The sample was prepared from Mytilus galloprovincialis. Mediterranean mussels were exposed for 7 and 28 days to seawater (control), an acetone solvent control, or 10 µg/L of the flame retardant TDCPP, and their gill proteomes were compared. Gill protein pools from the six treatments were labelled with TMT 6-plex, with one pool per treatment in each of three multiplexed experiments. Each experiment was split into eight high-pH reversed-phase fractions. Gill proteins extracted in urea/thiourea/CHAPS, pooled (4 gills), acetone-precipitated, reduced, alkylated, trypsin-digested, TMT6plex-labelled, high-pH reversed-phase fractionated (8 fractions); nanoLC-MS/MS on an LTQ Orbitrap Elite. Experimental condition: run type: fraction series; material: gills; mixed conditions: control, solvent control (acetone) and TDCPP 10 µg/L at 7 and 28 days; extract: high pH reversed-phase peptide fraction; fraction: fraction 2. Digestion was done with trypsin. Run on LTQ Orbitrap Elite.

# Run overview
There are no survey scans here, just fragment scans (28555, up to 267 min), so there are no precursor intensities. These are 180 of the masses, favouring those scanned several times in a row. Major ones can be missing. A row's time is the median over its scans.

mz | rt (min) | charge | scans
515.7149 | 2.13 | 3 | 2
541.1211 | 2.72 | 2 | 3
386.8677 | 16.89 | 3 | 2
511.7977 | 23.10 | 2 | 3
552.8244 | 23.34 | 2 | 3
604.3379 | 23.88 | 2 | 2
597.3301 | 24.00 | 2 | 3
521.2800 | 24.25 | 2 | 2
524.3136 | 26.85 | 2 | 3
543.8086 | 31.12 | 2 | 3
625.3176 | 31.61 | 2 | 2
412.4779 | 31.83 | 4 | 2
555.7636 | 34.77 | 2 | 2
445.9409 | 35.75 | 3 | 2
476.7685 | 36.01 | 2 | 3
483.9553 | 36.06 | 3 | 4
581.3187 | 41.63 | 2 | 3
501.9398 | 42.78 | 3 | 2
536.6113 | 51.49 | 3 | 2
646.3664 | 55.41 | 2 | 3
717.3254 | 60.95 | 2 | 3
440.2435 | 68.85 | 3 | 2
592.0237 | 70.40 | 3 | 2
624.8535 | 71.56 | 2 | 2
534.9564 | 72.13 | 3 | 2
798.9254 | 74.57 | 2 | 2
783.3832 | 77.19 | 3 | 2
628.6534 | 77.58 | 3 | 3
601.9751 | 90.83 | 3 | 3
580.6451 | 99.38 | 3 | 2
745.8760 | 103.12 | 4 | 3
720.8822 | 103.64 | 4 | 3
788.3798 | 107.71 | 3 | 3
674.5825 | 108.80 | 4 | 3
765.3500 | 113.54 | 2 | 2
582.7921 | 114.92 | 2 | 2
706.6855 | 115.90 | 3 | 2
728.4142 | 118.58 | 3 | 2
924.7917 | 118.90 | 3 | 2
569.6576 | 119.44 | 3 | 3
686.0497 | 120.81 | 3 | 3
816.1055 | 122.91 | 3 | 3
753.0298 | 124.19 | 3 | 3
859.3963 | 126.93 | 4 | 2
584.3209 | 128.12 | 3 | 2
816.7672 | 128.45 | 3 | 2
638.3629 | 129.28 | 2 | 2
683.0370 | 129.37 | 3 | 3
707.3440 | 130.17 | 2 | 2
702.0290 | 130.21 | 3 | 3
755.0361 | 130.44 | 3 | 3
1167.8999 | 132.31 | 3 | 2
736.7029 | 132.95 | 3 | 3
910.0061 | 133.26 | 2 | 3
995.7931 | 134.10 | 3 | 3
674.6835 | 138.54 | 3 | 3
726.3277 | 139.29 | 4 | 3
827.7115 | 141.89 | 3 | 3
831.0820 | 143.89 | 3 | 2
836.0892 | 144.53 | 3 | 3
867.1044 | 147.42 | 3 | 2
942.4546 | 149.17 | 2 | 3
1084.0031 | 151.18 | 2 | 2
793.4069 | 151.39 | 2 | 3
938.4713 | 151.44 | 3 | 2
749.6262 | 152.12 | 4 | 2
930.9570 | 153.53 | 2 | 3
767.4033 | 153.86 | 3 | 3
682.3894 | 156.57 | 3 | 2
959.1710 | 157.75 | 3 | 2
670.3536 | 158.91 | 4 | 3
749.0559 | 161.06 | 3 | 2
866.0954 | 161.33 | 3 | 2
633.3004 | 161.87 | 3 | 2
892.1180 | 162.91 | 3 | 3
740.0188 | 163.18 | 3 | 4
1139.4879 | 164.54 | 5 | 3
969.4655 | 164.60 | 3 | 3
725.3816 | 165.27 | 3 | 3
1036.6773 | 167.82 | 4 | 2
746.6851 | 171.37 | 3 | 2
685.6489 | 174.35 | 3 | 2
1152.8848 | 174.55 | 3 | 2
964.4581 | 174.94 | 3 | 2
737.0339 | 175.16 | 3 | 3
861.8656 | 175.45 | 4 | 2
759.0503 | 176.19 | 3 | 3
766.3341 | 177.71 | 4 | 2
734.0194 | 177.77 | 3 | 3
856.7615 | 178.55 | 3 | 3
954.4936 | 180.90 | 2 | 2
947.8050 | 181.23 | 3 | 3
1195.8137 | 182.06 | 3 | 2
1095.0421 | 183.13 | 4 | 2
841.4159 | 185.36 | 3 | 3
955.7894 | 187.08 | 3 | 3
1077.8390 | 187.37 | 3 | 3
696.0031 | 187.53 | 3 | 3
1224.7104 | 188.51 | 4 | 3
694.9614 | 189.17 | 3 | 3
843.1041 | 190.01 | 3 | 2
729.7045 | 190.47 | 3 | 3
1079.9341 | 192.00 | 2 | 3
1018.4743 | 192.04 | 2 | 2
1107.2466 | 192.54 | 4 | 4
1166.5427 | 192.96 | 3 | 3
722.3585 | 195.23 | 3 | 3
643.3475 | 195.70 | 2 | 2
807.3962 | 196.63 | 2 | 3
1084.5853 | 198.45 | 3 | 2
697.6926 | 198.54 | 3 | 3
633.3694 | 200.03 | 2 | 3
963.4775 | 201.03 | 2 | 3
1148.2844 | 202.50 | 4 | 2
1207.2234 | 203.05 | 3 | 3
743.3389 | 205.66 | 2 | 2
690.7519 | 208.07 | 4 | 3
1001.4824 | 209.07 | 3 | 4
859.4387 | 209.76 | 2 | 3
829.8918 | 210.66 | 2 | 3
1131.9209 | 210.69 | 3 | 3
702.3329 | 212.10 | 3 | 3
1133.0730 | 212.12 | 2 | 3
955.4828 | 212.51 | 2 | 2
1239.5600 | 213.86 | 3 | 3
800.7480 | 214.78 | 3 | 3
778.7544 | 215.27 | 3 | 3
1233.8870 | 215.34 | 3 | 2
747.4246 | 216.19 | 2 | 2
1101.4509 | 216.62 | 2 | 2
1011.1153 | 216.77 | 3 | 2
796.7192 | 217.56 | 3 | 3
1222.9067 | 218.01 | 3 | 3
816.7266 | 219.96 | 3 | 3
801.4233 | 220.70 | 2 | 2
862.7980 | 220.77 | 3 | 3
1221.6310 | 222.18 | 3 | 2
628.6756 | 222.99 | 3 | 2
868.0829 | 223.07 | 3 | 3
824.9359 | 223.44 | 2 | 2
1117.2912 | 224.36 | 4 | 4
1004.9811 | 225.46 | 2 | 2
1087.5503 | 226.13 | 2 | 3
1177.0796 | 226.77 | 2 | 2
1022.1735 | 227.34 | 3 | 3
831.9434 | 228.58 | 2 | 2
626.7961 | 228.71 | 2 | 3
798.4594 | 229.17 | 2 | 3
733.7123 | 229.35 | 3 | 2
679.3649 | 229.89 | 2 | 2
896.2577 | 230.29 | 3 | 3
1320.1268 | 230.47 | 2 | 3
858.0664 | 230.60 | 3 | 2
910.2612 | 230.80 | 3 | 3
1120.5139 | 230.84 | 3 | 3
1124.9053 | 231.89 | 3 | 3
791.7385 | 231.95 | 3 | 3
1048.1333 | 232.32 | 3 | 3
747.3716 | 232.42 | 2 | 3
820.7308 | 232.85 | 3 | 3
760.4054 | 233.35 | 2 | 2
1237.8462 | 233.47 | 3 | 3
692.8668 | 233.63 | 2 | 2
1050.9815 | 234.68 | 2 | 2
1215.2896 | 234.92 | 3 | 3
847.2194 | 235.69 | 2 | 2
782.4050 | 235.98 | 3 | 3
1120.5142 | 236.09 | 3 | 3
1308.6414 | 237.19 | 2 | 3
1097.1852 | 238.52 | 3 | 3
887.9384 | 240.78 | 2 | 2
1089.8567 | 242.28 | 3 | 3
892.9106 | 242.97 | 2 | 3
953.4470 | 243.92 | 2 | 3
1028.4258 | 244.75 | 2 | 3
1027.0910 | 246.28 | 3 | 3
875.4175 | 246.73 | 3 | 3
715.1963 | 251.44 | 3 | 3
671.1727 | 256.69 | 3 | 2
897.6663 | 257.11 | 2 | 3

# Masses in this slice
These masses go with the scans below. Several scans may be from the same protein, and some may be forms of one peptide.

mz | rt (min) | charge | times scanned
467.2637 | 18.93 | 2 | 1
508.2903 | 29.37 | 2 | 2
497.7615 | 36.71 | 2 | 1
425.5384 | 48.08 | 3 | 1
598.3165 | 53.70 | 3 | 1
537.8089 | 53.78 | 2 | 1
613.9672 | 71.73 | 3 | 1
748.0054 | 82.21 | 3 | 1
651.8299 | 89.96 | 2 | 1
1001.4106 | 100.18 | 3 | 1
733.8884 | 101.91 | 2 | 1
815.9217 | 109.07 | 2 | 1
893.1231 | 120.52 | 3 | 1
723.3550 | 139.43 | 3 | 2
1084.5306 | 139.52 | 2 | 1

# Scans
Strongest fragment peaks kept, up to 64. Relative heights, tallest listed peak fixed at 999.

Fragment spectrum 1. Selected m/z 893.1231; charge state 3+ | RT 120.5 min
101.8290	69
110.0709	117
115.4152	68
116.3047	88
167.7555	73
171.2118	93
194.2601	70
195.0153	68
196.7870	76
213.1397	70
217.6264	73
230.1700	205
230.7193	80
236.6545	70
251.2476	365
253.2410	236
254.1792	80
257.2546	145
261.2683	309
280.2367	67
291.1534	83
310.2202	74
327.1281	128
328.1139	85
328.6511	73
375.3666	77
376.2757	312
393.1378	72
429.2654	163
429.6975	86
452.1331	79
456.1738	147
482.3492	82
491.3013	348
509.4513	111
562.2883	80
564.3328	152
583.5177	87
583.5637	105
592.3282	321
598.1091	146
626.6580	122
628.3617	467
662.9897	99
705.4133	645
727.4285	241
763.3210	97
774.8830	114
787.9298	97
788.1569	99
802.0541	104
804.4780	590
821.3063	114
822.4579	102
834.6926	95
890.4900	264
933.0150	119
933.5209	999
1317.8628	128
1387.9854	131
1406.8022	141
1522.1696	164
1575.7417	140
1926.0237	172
Annotated peaks:
933.52,b7
705.41,b5
804.48,b6
628.36,y3
491.30,y2
592.33,b4
376.28,y1
890.49,y5
727.43,y4
230.17,intact tag
429.27,b3
564.33,a4
456.17,internal EPND
327.13,internal PND
110.07,imm(H)
Call: (tmt)-AGAYLVEPNDEGENVYVHDK(tmt) (99%)

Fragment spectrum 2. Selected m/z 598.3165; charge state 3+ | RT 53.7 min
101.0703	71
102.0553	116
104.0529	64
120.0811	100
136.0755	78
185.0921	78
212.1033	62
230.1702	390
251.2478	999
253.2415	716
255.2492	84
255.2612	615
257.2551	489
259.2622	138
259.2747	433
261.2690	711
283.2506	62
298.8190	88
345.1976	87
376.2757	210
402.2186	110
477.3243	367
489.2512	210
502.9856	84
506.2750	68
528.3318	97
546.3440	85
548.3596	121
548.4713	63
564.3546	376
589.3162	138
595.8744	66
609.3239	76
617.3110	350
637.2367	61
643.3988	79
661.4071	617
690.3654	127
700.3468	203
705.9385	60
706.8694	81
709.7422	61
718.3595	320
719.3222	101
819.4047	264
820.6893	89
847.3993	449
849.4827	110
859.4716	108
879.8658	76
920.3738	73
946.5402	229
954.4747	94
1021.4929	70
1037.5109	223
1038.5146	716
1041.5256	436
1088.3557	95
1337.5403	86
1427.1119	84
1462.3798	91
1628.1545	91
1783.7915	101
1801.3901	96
Annotated peaks:
661.41,y4
847.40,b6
230.17,intact tag
564.35,y3
477.32,y2
617.31,b4
718.36,b5
819.40,a6
946.54,y7
489.25,b3
376.28,y1
700.35,b5-H2O
589.32,a4
690.37,a5
102.06,imm(E)
402.22,b2
849.48,y6
546.34,y3-H2O
643.40,y4-H2O
101.07,imm(Q)
Call: (tmt)-GDSQTEPTSPSTK(tmt) (99%)

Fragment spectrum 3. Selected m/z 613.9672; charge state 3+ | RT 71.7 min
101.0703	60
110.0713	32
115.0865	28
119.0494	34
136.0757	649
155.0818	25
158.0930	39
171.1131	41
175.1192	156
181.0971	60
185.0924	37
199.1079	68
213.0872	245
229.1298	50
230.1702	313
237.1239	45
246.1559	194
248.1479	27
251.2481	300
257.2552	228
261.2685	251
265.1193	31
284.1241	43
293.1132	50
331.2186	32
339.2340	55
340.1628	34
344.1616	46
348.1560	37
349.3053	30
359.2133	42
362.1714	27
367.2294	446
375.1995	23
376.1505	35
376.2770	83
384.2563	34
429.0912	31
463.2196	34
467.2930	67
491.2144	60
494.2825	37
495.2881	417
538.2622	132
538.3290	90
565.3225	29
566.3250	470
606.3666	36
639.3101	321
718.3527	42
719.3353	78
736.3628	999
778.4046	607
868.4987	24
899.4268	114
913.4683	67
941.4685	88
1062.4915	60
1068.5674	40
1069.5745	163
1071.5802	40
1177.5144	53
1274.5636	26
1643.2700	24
Annotated peaks:
736.36,y6
136.08,imm(Y)
778.40,b5
566.33,b3
367.23,b1
495.29,b2
639.31,y5
230.17,intact tag
213.09,internal PD
246.16,y2
175.12,y1
538.26,y4
899.43,y7
538.33,a3
941.47,b6
719.34,y6-NH3
199.11,internal PT
467.29,a2
913.47,a6
1062.49,y8
101.07,imm(Q)
491.21,internal PTYE
181.10,internal PT-H2O
339.23,a1
1177.51,y9
293.11,internal YE
229.13,y2-NH3
344.16,internal YPT-H2O
237.12,internal TY-CO
284.12,internal APD
718.35,y6-H2O
171.11,internal PT-CO
158.09,y1-NH3
185.09,internal PD-CO
376.15,internal PDY
110.07,imm(H)
265.12,internal TY
248.15,b2^2
362.17,internal YPT
1274.56,y10
375.20,y3
Call: (tmt)-HQAPDYYPTYEAR (99%)

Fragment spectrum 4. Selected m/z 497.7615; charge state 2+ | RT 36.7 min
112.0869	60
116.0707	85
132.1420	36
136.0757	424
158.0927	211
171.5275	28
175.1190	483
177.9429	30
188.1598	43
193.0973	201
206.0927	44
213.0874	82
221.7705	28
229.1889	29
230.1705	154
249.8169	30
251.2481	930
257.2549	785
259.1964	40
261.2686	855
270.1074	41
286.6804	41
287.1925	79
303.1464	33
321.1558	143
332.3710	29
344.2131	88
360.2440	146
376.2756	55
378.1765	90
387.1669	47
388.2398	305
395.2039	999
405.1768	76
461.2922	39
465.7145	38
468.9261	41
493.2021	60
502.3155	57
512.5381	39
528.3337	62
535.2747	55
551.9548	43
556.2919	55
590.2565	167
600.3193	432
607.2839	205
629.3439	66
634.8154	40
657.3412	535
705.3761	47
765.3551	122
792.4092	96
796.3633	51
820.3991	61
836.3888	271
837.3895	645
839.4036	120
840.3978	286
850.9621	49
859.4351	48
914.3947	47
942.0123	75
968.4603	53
Annotated peaks:
395.20,y3
657.34,b5
175.12,y1
600.32,b4
136.08,imm(Y)
388.24,b2
158.09,y1-NH3
607.28,y5
590.26,y5-NH3
230.17,intact tag
360.24,a2
321.16,y2-NH3
792.41,a6
378.18,y3-NH3
213.09,internal PD
287.19,b1
629.34,a5
820.40,b6
493.20,y4-NH3
112.09,imm(R-NH3)
270.11,internal PDG
259.20,a1
Call: (tmt)-GTPDGYR (80%)

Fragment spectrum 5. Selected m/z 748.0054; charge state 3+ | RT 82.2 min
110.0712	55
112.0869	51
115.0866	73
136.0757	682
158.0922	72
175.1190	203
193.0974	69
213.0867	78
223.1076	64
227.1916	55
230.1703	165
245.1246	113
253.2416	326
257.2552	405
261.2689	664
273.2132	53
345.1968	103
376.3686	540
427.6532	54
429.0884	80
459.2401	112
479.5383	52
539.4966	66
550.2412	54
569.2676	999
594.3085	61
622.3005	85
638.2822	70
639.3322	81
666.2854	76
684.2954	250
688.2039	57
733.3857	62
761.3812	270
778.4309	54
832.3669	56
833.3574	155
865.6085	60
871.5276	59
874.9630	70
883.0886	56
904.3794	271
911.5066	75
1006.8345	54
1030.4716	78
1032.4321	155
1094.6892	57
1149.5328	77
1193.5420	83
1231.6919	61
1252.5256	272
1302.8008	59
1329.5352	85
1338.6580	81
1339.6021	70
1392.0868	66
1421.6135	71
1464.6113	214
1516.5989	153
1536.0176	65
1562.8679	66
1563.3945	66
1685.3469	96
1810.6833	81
Annotated peaks:
569.27,y5
136.08,imm(Y)
1252.53,y11
904.38,y8
761.38,b4-NH3
684.30,y6
1464.61,y13
175.12,y1
230.17,intact tag
1032.43,y9
245.12,y2-NH3
459.24,b2
345.20,b1
622.30,b3
1193.54,b8-NH3
1030.47,b7-NH3
213.09,internal PD
666.29,y6-H2O
158.09,y1-NH3
594.31,a3
112.09,imm(R-NH3)
Call: (tmt)-DNYRPDGYQGYN(deam)GSYSR (99%)

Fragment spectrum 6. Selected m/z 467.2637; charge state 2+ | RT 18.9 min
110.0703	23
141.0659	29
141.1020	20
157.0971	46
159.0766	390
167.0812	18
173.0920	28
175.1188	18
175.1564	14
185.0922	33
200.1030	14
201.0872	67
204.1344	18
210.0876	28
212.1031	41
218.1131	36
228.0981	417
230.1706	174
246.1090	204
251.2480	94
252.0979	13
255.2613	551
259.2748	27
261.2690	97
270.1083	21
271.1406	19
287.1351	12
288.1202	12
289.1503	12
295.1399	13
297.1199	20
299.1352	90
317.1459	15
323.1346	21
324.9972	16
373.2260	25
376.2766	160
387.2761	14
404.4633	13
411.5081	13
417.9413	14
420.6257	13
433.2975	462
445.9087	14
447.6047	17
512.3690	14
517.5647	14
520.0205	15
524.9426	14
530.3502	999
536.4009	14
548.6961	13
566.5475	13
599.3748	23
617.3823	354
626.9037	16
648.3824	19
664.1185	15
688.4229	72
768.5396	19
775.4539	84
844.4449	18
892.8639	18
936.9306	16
Annotated peaks:
530.35,y3
433.30,y2
228.10,b3-H2O
159.08,b2
617.38,y4
246.11,b3
230.17,intact tag
376.28,y1
299.14,b4-H2O
775.45,y6
688.42,y5
157.10,internal SP-CO
218.11,a3
185.09,internal SP
141.07,b2-H2O
599.37,y4-H2O
167.08,internal SP-H2O
317.15,b4
289.15,a4
Call: SASASPGK(tmt) (99%)

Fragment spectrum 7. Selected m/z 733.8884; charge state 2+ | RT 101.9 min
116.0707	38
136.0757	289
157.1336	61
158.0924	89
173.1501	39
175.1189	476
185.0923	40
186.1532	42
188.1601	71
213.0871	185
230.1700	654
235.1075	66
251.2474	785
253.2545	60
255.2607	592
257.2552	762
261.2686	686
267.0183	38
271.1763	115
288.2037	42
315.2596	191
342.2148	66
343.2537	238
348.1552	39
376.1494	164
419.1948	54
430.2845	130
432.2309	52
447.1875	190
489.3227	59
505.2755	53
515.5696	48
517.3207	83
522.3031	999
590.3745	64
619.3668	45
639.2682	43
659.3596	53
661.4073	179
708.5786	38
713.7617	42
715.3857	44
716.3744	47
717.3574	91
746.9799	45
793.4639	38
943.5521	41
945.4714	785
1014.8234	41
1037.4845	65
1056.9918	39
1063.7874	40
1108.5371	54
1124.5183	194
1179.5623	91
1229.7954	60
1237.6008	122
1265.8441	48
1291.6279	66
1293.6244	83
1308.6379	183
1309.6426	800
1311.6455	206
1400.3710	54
Annotated peaks:
522.30,y4
945.47,b7
230.17,intact tag
175.12,y1
136.08,imm(Y)
343.25,b1
1124.52,y10
315.26,a1
447.19,internal PDYA
376.15,internal PDY
430.28,b2
271.18,y2-NH3
1179.56,b9
717.36,y6-NH3
158.09,y1-NH3
517.32,b3
342.21,y3-NH3
1037.48,y9
489.32,a3
1108.54,b8
505.28,y4-NH3
716.37,y6-H2O
715.39,b5-H2O
288.20,y2
Call: (tmt)-LSSTDPDYAIR (99%)

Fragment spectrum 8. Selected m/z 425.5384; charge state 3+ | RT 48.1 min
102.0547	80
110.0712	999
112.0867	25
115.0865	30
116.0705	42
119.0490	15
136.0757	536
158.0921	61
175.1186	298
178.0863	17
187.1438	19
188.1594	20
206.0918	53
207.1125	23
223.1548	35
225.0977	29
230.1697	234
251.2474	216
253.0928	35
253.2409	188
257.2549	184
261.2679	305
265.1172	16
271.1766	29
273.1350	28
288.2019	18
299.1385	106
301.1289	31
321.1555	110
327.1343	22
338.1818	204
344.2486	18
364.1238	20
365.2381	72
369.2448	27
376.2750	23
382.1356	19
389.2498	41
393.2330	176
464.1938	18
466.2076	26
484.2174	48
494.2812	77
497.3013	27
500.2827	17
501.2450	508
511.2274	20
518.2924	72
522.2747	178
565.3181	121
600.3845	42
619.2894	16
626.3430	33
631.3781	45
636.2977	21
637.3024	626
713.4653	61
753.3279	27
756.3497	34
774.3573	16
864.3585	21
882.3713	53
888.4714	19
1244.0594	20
Annotated peaks:
110.07,imm(H)
637.30,b3
136.08,imm(Y)
501.25,y3
175.12,y1
230.17,intact tag
338.18,y2
522.27,b2
393.23,b1
321.16,y2-NH3
299.14,internal YY-CO
102.05,imm(E)
494.28,a2
365.24,a1
158.09,y1-NH3
882.37,y6
484.22,y3-NH3
253.09,internal DH
756.35,b4-H2O
301.13,internal HY
225.10,internal DH-CO
273.14,internal HY-CO
753.33,y5
112.09,imm(R-NH3)
327.13,internal YY
864.36,y6-H2O
364.12,internal EDH-H2O
382.14,internal EDH
464.19,internal HYY
774.36,b4
619.29,b3-H2O
Call: (tmt)-YEDHYYR (99%)

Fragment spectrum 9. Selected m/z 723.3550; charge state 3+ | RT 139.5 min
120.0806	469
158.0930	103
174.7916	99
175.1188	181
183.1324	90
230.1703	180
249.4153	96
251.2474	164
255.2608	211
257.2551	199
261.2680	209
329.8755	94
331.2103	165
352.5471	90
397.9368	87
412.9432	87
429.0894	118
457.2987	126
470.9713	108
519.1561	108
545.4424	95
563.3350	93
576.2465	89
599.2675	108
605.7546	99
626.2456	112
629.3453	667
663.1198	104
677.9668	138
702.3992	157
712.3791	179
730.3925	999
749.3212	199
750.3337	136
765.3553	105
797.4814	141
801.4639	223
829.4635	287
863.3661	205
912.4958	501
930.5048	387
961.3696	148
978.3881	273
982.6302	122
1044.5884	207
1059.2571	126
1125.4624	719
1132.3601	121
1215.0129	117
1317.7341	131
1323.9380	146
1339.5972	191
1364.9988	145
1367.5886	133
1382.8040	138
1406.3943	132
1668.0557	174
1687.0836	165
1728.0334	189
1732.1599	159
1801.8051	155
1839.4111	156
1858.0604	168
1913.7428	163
Annotated peaks:
730.39,b5
1125.46,y9
629.35,b4
912.50,b7-H2O
120.08,imm(F)
930.50,b7
829.46,b6
978.39,y8
801.46,a6
863.37,y7
749.32,y6
1339.60,y11
175.12,y1
230.17,intact tag
712.38,b5-H2O
331.21,y3
702.40,a5
961.37,y8-NH3
457.30,b2
158.09,y1-NH3
Call: (tmt)-VQGDTVTLFDNC(cam)EEVGR (99%)

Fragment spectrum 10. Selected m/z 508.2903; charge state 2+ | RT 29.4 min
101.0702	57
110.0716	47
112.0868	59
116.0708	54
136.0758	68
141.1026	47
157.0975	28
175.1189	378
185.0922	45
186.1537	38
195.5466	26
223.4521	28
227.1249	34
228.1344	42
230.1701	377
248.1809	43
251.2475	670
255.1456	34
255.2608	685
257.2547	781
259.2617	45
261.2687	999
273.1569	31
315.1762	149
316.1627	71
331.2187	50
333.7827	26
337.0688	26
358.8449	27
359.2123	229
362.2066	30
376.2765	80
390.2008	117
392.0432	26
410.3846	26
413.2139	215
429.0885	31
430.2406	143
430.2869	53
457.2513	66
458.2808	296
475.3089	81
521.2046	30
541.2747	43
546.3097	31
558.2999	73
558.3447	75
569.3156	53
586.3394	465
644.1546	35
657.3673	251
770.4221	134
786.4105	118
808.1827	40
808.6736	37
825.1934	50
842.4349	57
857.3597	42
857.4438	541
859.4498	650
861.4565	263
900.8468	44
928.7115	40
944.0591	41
Annotated peaks:
586.34,b3
175.12,y1
230.17,intact tag
458.28,b2
657.37,y6
359.21,b1
413.21,y4-NH3
315.18,y3-H2O
430.24,y4
770.42,b5
558.34,a3
558.30,y5
316.16,y3-NH3
112.09,imm(R-NH3)
101.07,imm(Q)
430.29,a2
569.32,b3-NH3
331.22,a1
541.27,y5-NH3
Call: (tmt)-EVQPSAR (95%)

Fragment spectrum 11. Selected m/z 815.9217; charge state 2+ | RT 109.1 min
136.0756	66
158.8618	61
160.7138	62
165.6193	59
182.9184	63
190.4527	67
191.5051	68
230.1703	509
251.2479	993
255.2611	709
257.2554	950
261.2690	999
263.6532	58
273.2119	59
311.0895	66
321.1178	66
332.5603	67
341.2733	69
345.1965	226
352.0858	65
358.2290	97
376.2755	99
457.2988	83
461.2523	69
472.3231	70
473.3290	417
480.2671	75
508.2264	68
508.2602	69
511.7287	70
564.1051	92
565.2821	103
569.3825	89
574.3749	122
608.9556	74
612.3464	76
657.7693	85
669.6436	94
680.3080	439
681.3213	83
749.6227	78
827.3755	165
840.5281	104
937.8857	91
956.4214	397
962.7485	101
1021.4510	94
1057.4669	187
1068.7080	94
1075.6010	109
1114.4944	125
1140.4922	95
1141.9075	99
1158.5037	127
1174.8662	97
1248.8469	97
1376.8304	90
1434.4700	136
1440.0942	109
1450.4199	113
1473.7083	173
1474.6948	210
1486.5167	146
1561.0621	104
Annotated peaks:
230.17,intact tag
680.31,b4
473.33,y2
956.42,b6
345.20,b1
1057.47,b7
827.38,b5
1158.50,b8
574.37,y3
565.28,b3
376.28,y1
480.27,a2
508.26,b2
136.08,imm(Y)
Call: (tmt)-DYGDFETTPK(tmt) (99%)

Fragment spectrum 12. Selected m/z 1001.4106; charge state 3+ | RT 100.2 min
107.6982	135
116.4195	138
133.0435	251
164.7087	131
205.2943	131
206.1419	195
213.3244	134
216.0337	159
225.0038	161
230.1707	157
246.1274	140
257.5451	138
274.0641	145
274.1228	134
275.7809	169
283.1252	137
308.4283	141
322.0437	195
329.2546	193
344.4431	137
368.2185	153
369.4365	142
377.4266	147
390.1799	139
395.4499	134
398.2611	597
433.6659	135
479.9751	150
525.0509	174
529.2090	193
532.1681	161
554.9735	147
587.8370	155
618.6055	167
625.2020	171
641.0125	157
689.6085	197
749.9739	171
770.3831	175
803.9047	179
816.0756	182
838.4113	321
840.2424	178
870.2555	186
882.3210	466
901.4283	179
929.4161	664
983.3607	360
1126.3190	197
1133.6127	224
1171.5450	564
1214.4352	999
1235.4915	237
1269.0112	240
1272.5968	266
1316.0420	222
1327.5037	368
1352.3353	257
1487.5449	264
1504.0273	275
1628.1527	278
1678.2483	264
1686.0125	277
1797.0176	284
Annotated peaks:
1214.44,y11
929.42,b6
398.26,b2
1171.55,b8
882.32,y8
1327.50,y12
983.36,y9
1272.60,b9
1487.54,y13
133.04,imm(C(cam))
901.43,a6
532.17,internal PC(cam)NC(cam)
230.17,intact tag
Call: (tmt)-PAPC(cam)NC(cam)IETNEC(cam)IC(cam)ATGC(cam)SGEGC(cam)R (90%)

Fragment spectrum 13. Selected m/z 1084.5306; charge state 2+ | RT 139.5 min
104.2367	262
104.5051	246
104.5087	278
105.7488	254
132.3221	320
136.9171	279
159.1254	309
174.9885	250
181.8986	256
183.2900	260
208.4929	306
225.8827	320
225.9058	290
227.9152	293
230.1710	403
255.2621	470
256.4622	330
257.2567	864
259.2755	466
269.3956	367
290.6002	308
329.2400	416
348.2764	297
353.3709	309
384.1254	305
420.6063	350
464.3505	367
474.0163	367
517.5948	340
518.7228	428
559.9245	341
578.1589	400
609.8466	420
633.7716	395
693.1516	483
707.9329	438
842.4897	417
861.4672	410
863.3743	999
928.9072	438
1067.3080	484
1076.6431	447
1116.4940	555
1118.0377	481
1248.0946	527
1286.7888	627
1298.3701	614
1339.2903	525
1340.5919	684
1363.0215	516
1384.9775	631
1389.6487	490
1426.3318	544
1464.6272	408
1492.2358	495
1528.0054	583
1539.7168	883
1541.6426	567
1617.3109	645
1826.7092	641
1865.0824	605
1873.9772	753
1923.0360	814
Annotated peaks:
863.37,y7
1539.72,y13
329.24,b1
230.17,intact tag
Call: (tmt)-VQGDTVTLFDNC(cam)EEVGR (60%)

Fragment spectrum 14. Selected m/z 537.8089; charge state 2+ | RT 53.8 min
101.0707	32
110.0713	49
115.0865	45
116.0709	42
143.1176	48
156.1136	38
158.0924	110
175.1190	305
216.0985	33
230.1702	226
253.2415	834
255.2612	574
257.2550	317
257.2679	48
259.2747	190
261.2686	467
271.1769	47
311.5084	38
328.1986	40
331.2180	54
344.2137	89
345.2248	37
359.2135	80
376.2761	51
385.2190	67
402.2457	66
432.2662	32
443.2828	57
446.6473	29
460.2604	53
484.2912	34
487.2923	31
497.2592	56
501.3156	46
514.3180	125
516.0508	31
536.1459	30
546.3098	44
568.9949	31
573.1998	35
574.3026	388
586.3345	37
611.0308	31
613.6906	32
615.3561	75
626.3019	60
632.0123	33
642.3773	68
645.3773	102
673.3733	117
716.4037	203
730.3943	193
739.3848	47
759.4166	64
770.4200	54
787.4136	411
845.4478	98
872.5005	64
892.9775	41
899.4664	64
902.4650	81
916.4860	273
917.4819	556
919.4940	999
Annotated peaks:
787.41,b6
574.30,b3
175.12,y1
230.17,intact tag
716.40,y7
730.39,b5
673.37,b4
158.09,y1-NH3
645.38,a4
359.21,b1
615.36,y6
385.22,y4-NH3
402.25,y4
759.42,a6
331.22,a1
460.26,b2
271.18,y2-NH3
501.32,y5
546.31,a3
328.20,y3-NH3
345.22,y3
484.29,y5-NH3
432.27,a2
Call: (tmt)-ETNVGGIR (50%); alternatively (tmt)-ETNVGGLR (50%)

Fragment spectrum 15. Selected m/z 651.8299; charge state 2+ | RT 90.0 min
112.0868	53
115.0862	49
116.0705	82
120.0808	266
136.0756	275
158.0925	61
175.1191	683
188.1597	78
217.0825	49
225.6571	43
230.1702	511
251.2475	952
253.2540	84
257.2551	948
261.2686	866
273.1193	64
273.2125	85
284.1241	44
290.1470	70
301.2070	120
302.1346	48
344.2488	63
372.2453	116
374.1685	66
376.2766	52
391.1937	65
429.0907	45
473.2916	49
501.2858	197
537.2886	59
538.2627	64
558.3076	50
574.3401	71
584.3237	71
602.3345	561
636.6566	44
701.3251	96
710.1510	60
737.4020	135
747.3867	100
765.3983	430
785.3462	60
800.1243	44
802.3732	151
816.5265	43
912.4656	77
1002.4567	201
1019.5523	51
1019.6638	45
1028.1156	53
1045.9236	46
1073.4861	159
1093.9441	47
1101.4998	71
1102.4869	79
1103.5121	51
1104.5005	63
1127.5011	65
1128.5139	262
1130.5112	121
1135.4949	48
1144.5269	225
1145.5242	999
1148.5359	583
Annotated peaks:
175.12,y1
602.33,b4
230.17,intact tag
765.40,b5
136.08,imm(Y)
120.08,imm(F)
1002.46,y8
501.29,b3
802.37,y6
737.40,a5
301.21,b1
372.25,b2
747.39,b5-H2O
701.33,y5
273.21,a1
912.47,b6
584.32,b4-H2O
574.34,a4
290.15,y2
374.17,y3-NH3
391.19,y3
273.12,y2-NH3
538.26,y4
344.25,a2
158.09,y1-NH3
785.35,y6-NH3
112.09,imm(R-NH3)
473.29,a3
302.13,internal AET
284.12,internal AET-H2O
Call: (tmt)-AAETYFTDR (99%)

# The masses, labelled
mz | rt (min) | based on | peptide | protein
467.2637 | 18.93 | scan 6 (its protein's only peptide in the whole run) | SASASPGK(tmt) | DUF5641 domain-containing protein (A0A8B6CWU1) (rests on one peptide)
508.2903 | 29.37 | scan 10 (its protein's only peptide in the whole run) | (tmt)-EVQPSAR | Uncharacterized protein (A0A8B6FPE6) (rests on one peptide)
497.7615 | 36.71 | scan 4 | (tmt)-GTPDGYR (uncertain) | Catalase (A0A8B6BJ32), if the peptide is right
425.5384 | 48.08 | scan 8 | (tmt)-YEDHYYR | Mannose receptor, C type (A0A8B6DT42)
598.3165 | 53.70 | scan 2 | (tmt)-GDSQTEPTSPSTK(tmt) | Pyridoxal-dependent decarboxylase domain-containing protein 1 (A0A8B6GC89)
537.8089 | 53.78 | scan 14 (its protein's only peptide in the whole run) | (tmt)-ETNVGGIR (I or L uncertain) | Uncharacterized protein (A0A8B6E4R3) (rests on one peptide)
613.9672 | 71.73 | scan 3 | (tmt)-HQAPDYYPTYEAR | Uncharacterized protein (A0A8B6DTP8)
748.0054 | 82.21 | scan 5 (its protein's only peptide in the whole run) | (tmt)-DNYRPDGYQGYN(deam)GSYSR | Caprin-1 (A0A8B6D5B7) (rests on one peptide)
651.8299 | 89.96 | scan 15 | (tmt)-AAETYFTDR | Collagen, type XVIII, alpha (A0A8B6F7Q1)
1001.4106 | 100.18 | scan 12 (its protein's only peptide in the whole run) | (tmt)-PAPC(cam)NC(cam)IETNEC(cam)IC(cam)ATGC(cam)SGEGC(cam)R | Metallothionein (A0A8B6C2J3) (rests on one peptide)
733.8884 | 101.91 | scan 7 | (tmt)-LSSTDPDYAIR | Catalase (A0A8B6BJ32)
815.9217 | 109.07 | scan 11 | (tmt)-DYGDFETTPK(tmt) | Uncharacterized protein (A0A8B6DTP8)
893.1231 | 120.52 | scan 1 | (tmt)-AGAYLVEPNDEGENVYVHDK(tmt) | Mannose receptor, C type (A0A8B6DT42)
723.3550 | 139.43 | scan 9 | (tmt)-VQGDTVTLFDNC(cam)EEVGR | Collagen, type XVIII, alpha (A0A8B6F7Q1)
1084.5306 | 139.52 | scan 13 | (tmt)-VQGDTVTLFDNC(cam)EEVGR (uncertain) | Collagen, type XVIII, alpha (A0A8B6F7Q1), if the peptide is right

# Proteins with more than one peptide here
- Scans 1 and 8: 2 peptides of Mannose receptor, C type (MGAL_10B077508, A0A8B6DT42). These scans cover residues 163-169 and 187-206 of its 383 residues.
- Scans 3 and 11: 2 peptides of Uncharacterized protein (MGAL_10B028609, A0A8B6DTP8). These scans cover residues 65-77 and 184-193 of its 476 residues.
- Scans 9 and 15: 2 peptides of Collagen, type XVIII, alpha (MGAL_10B039461, A0A8B6F7Q1). These scans cover residues 200-208 and 294-310 of its 1499 residues. Scan 13 may belong here too.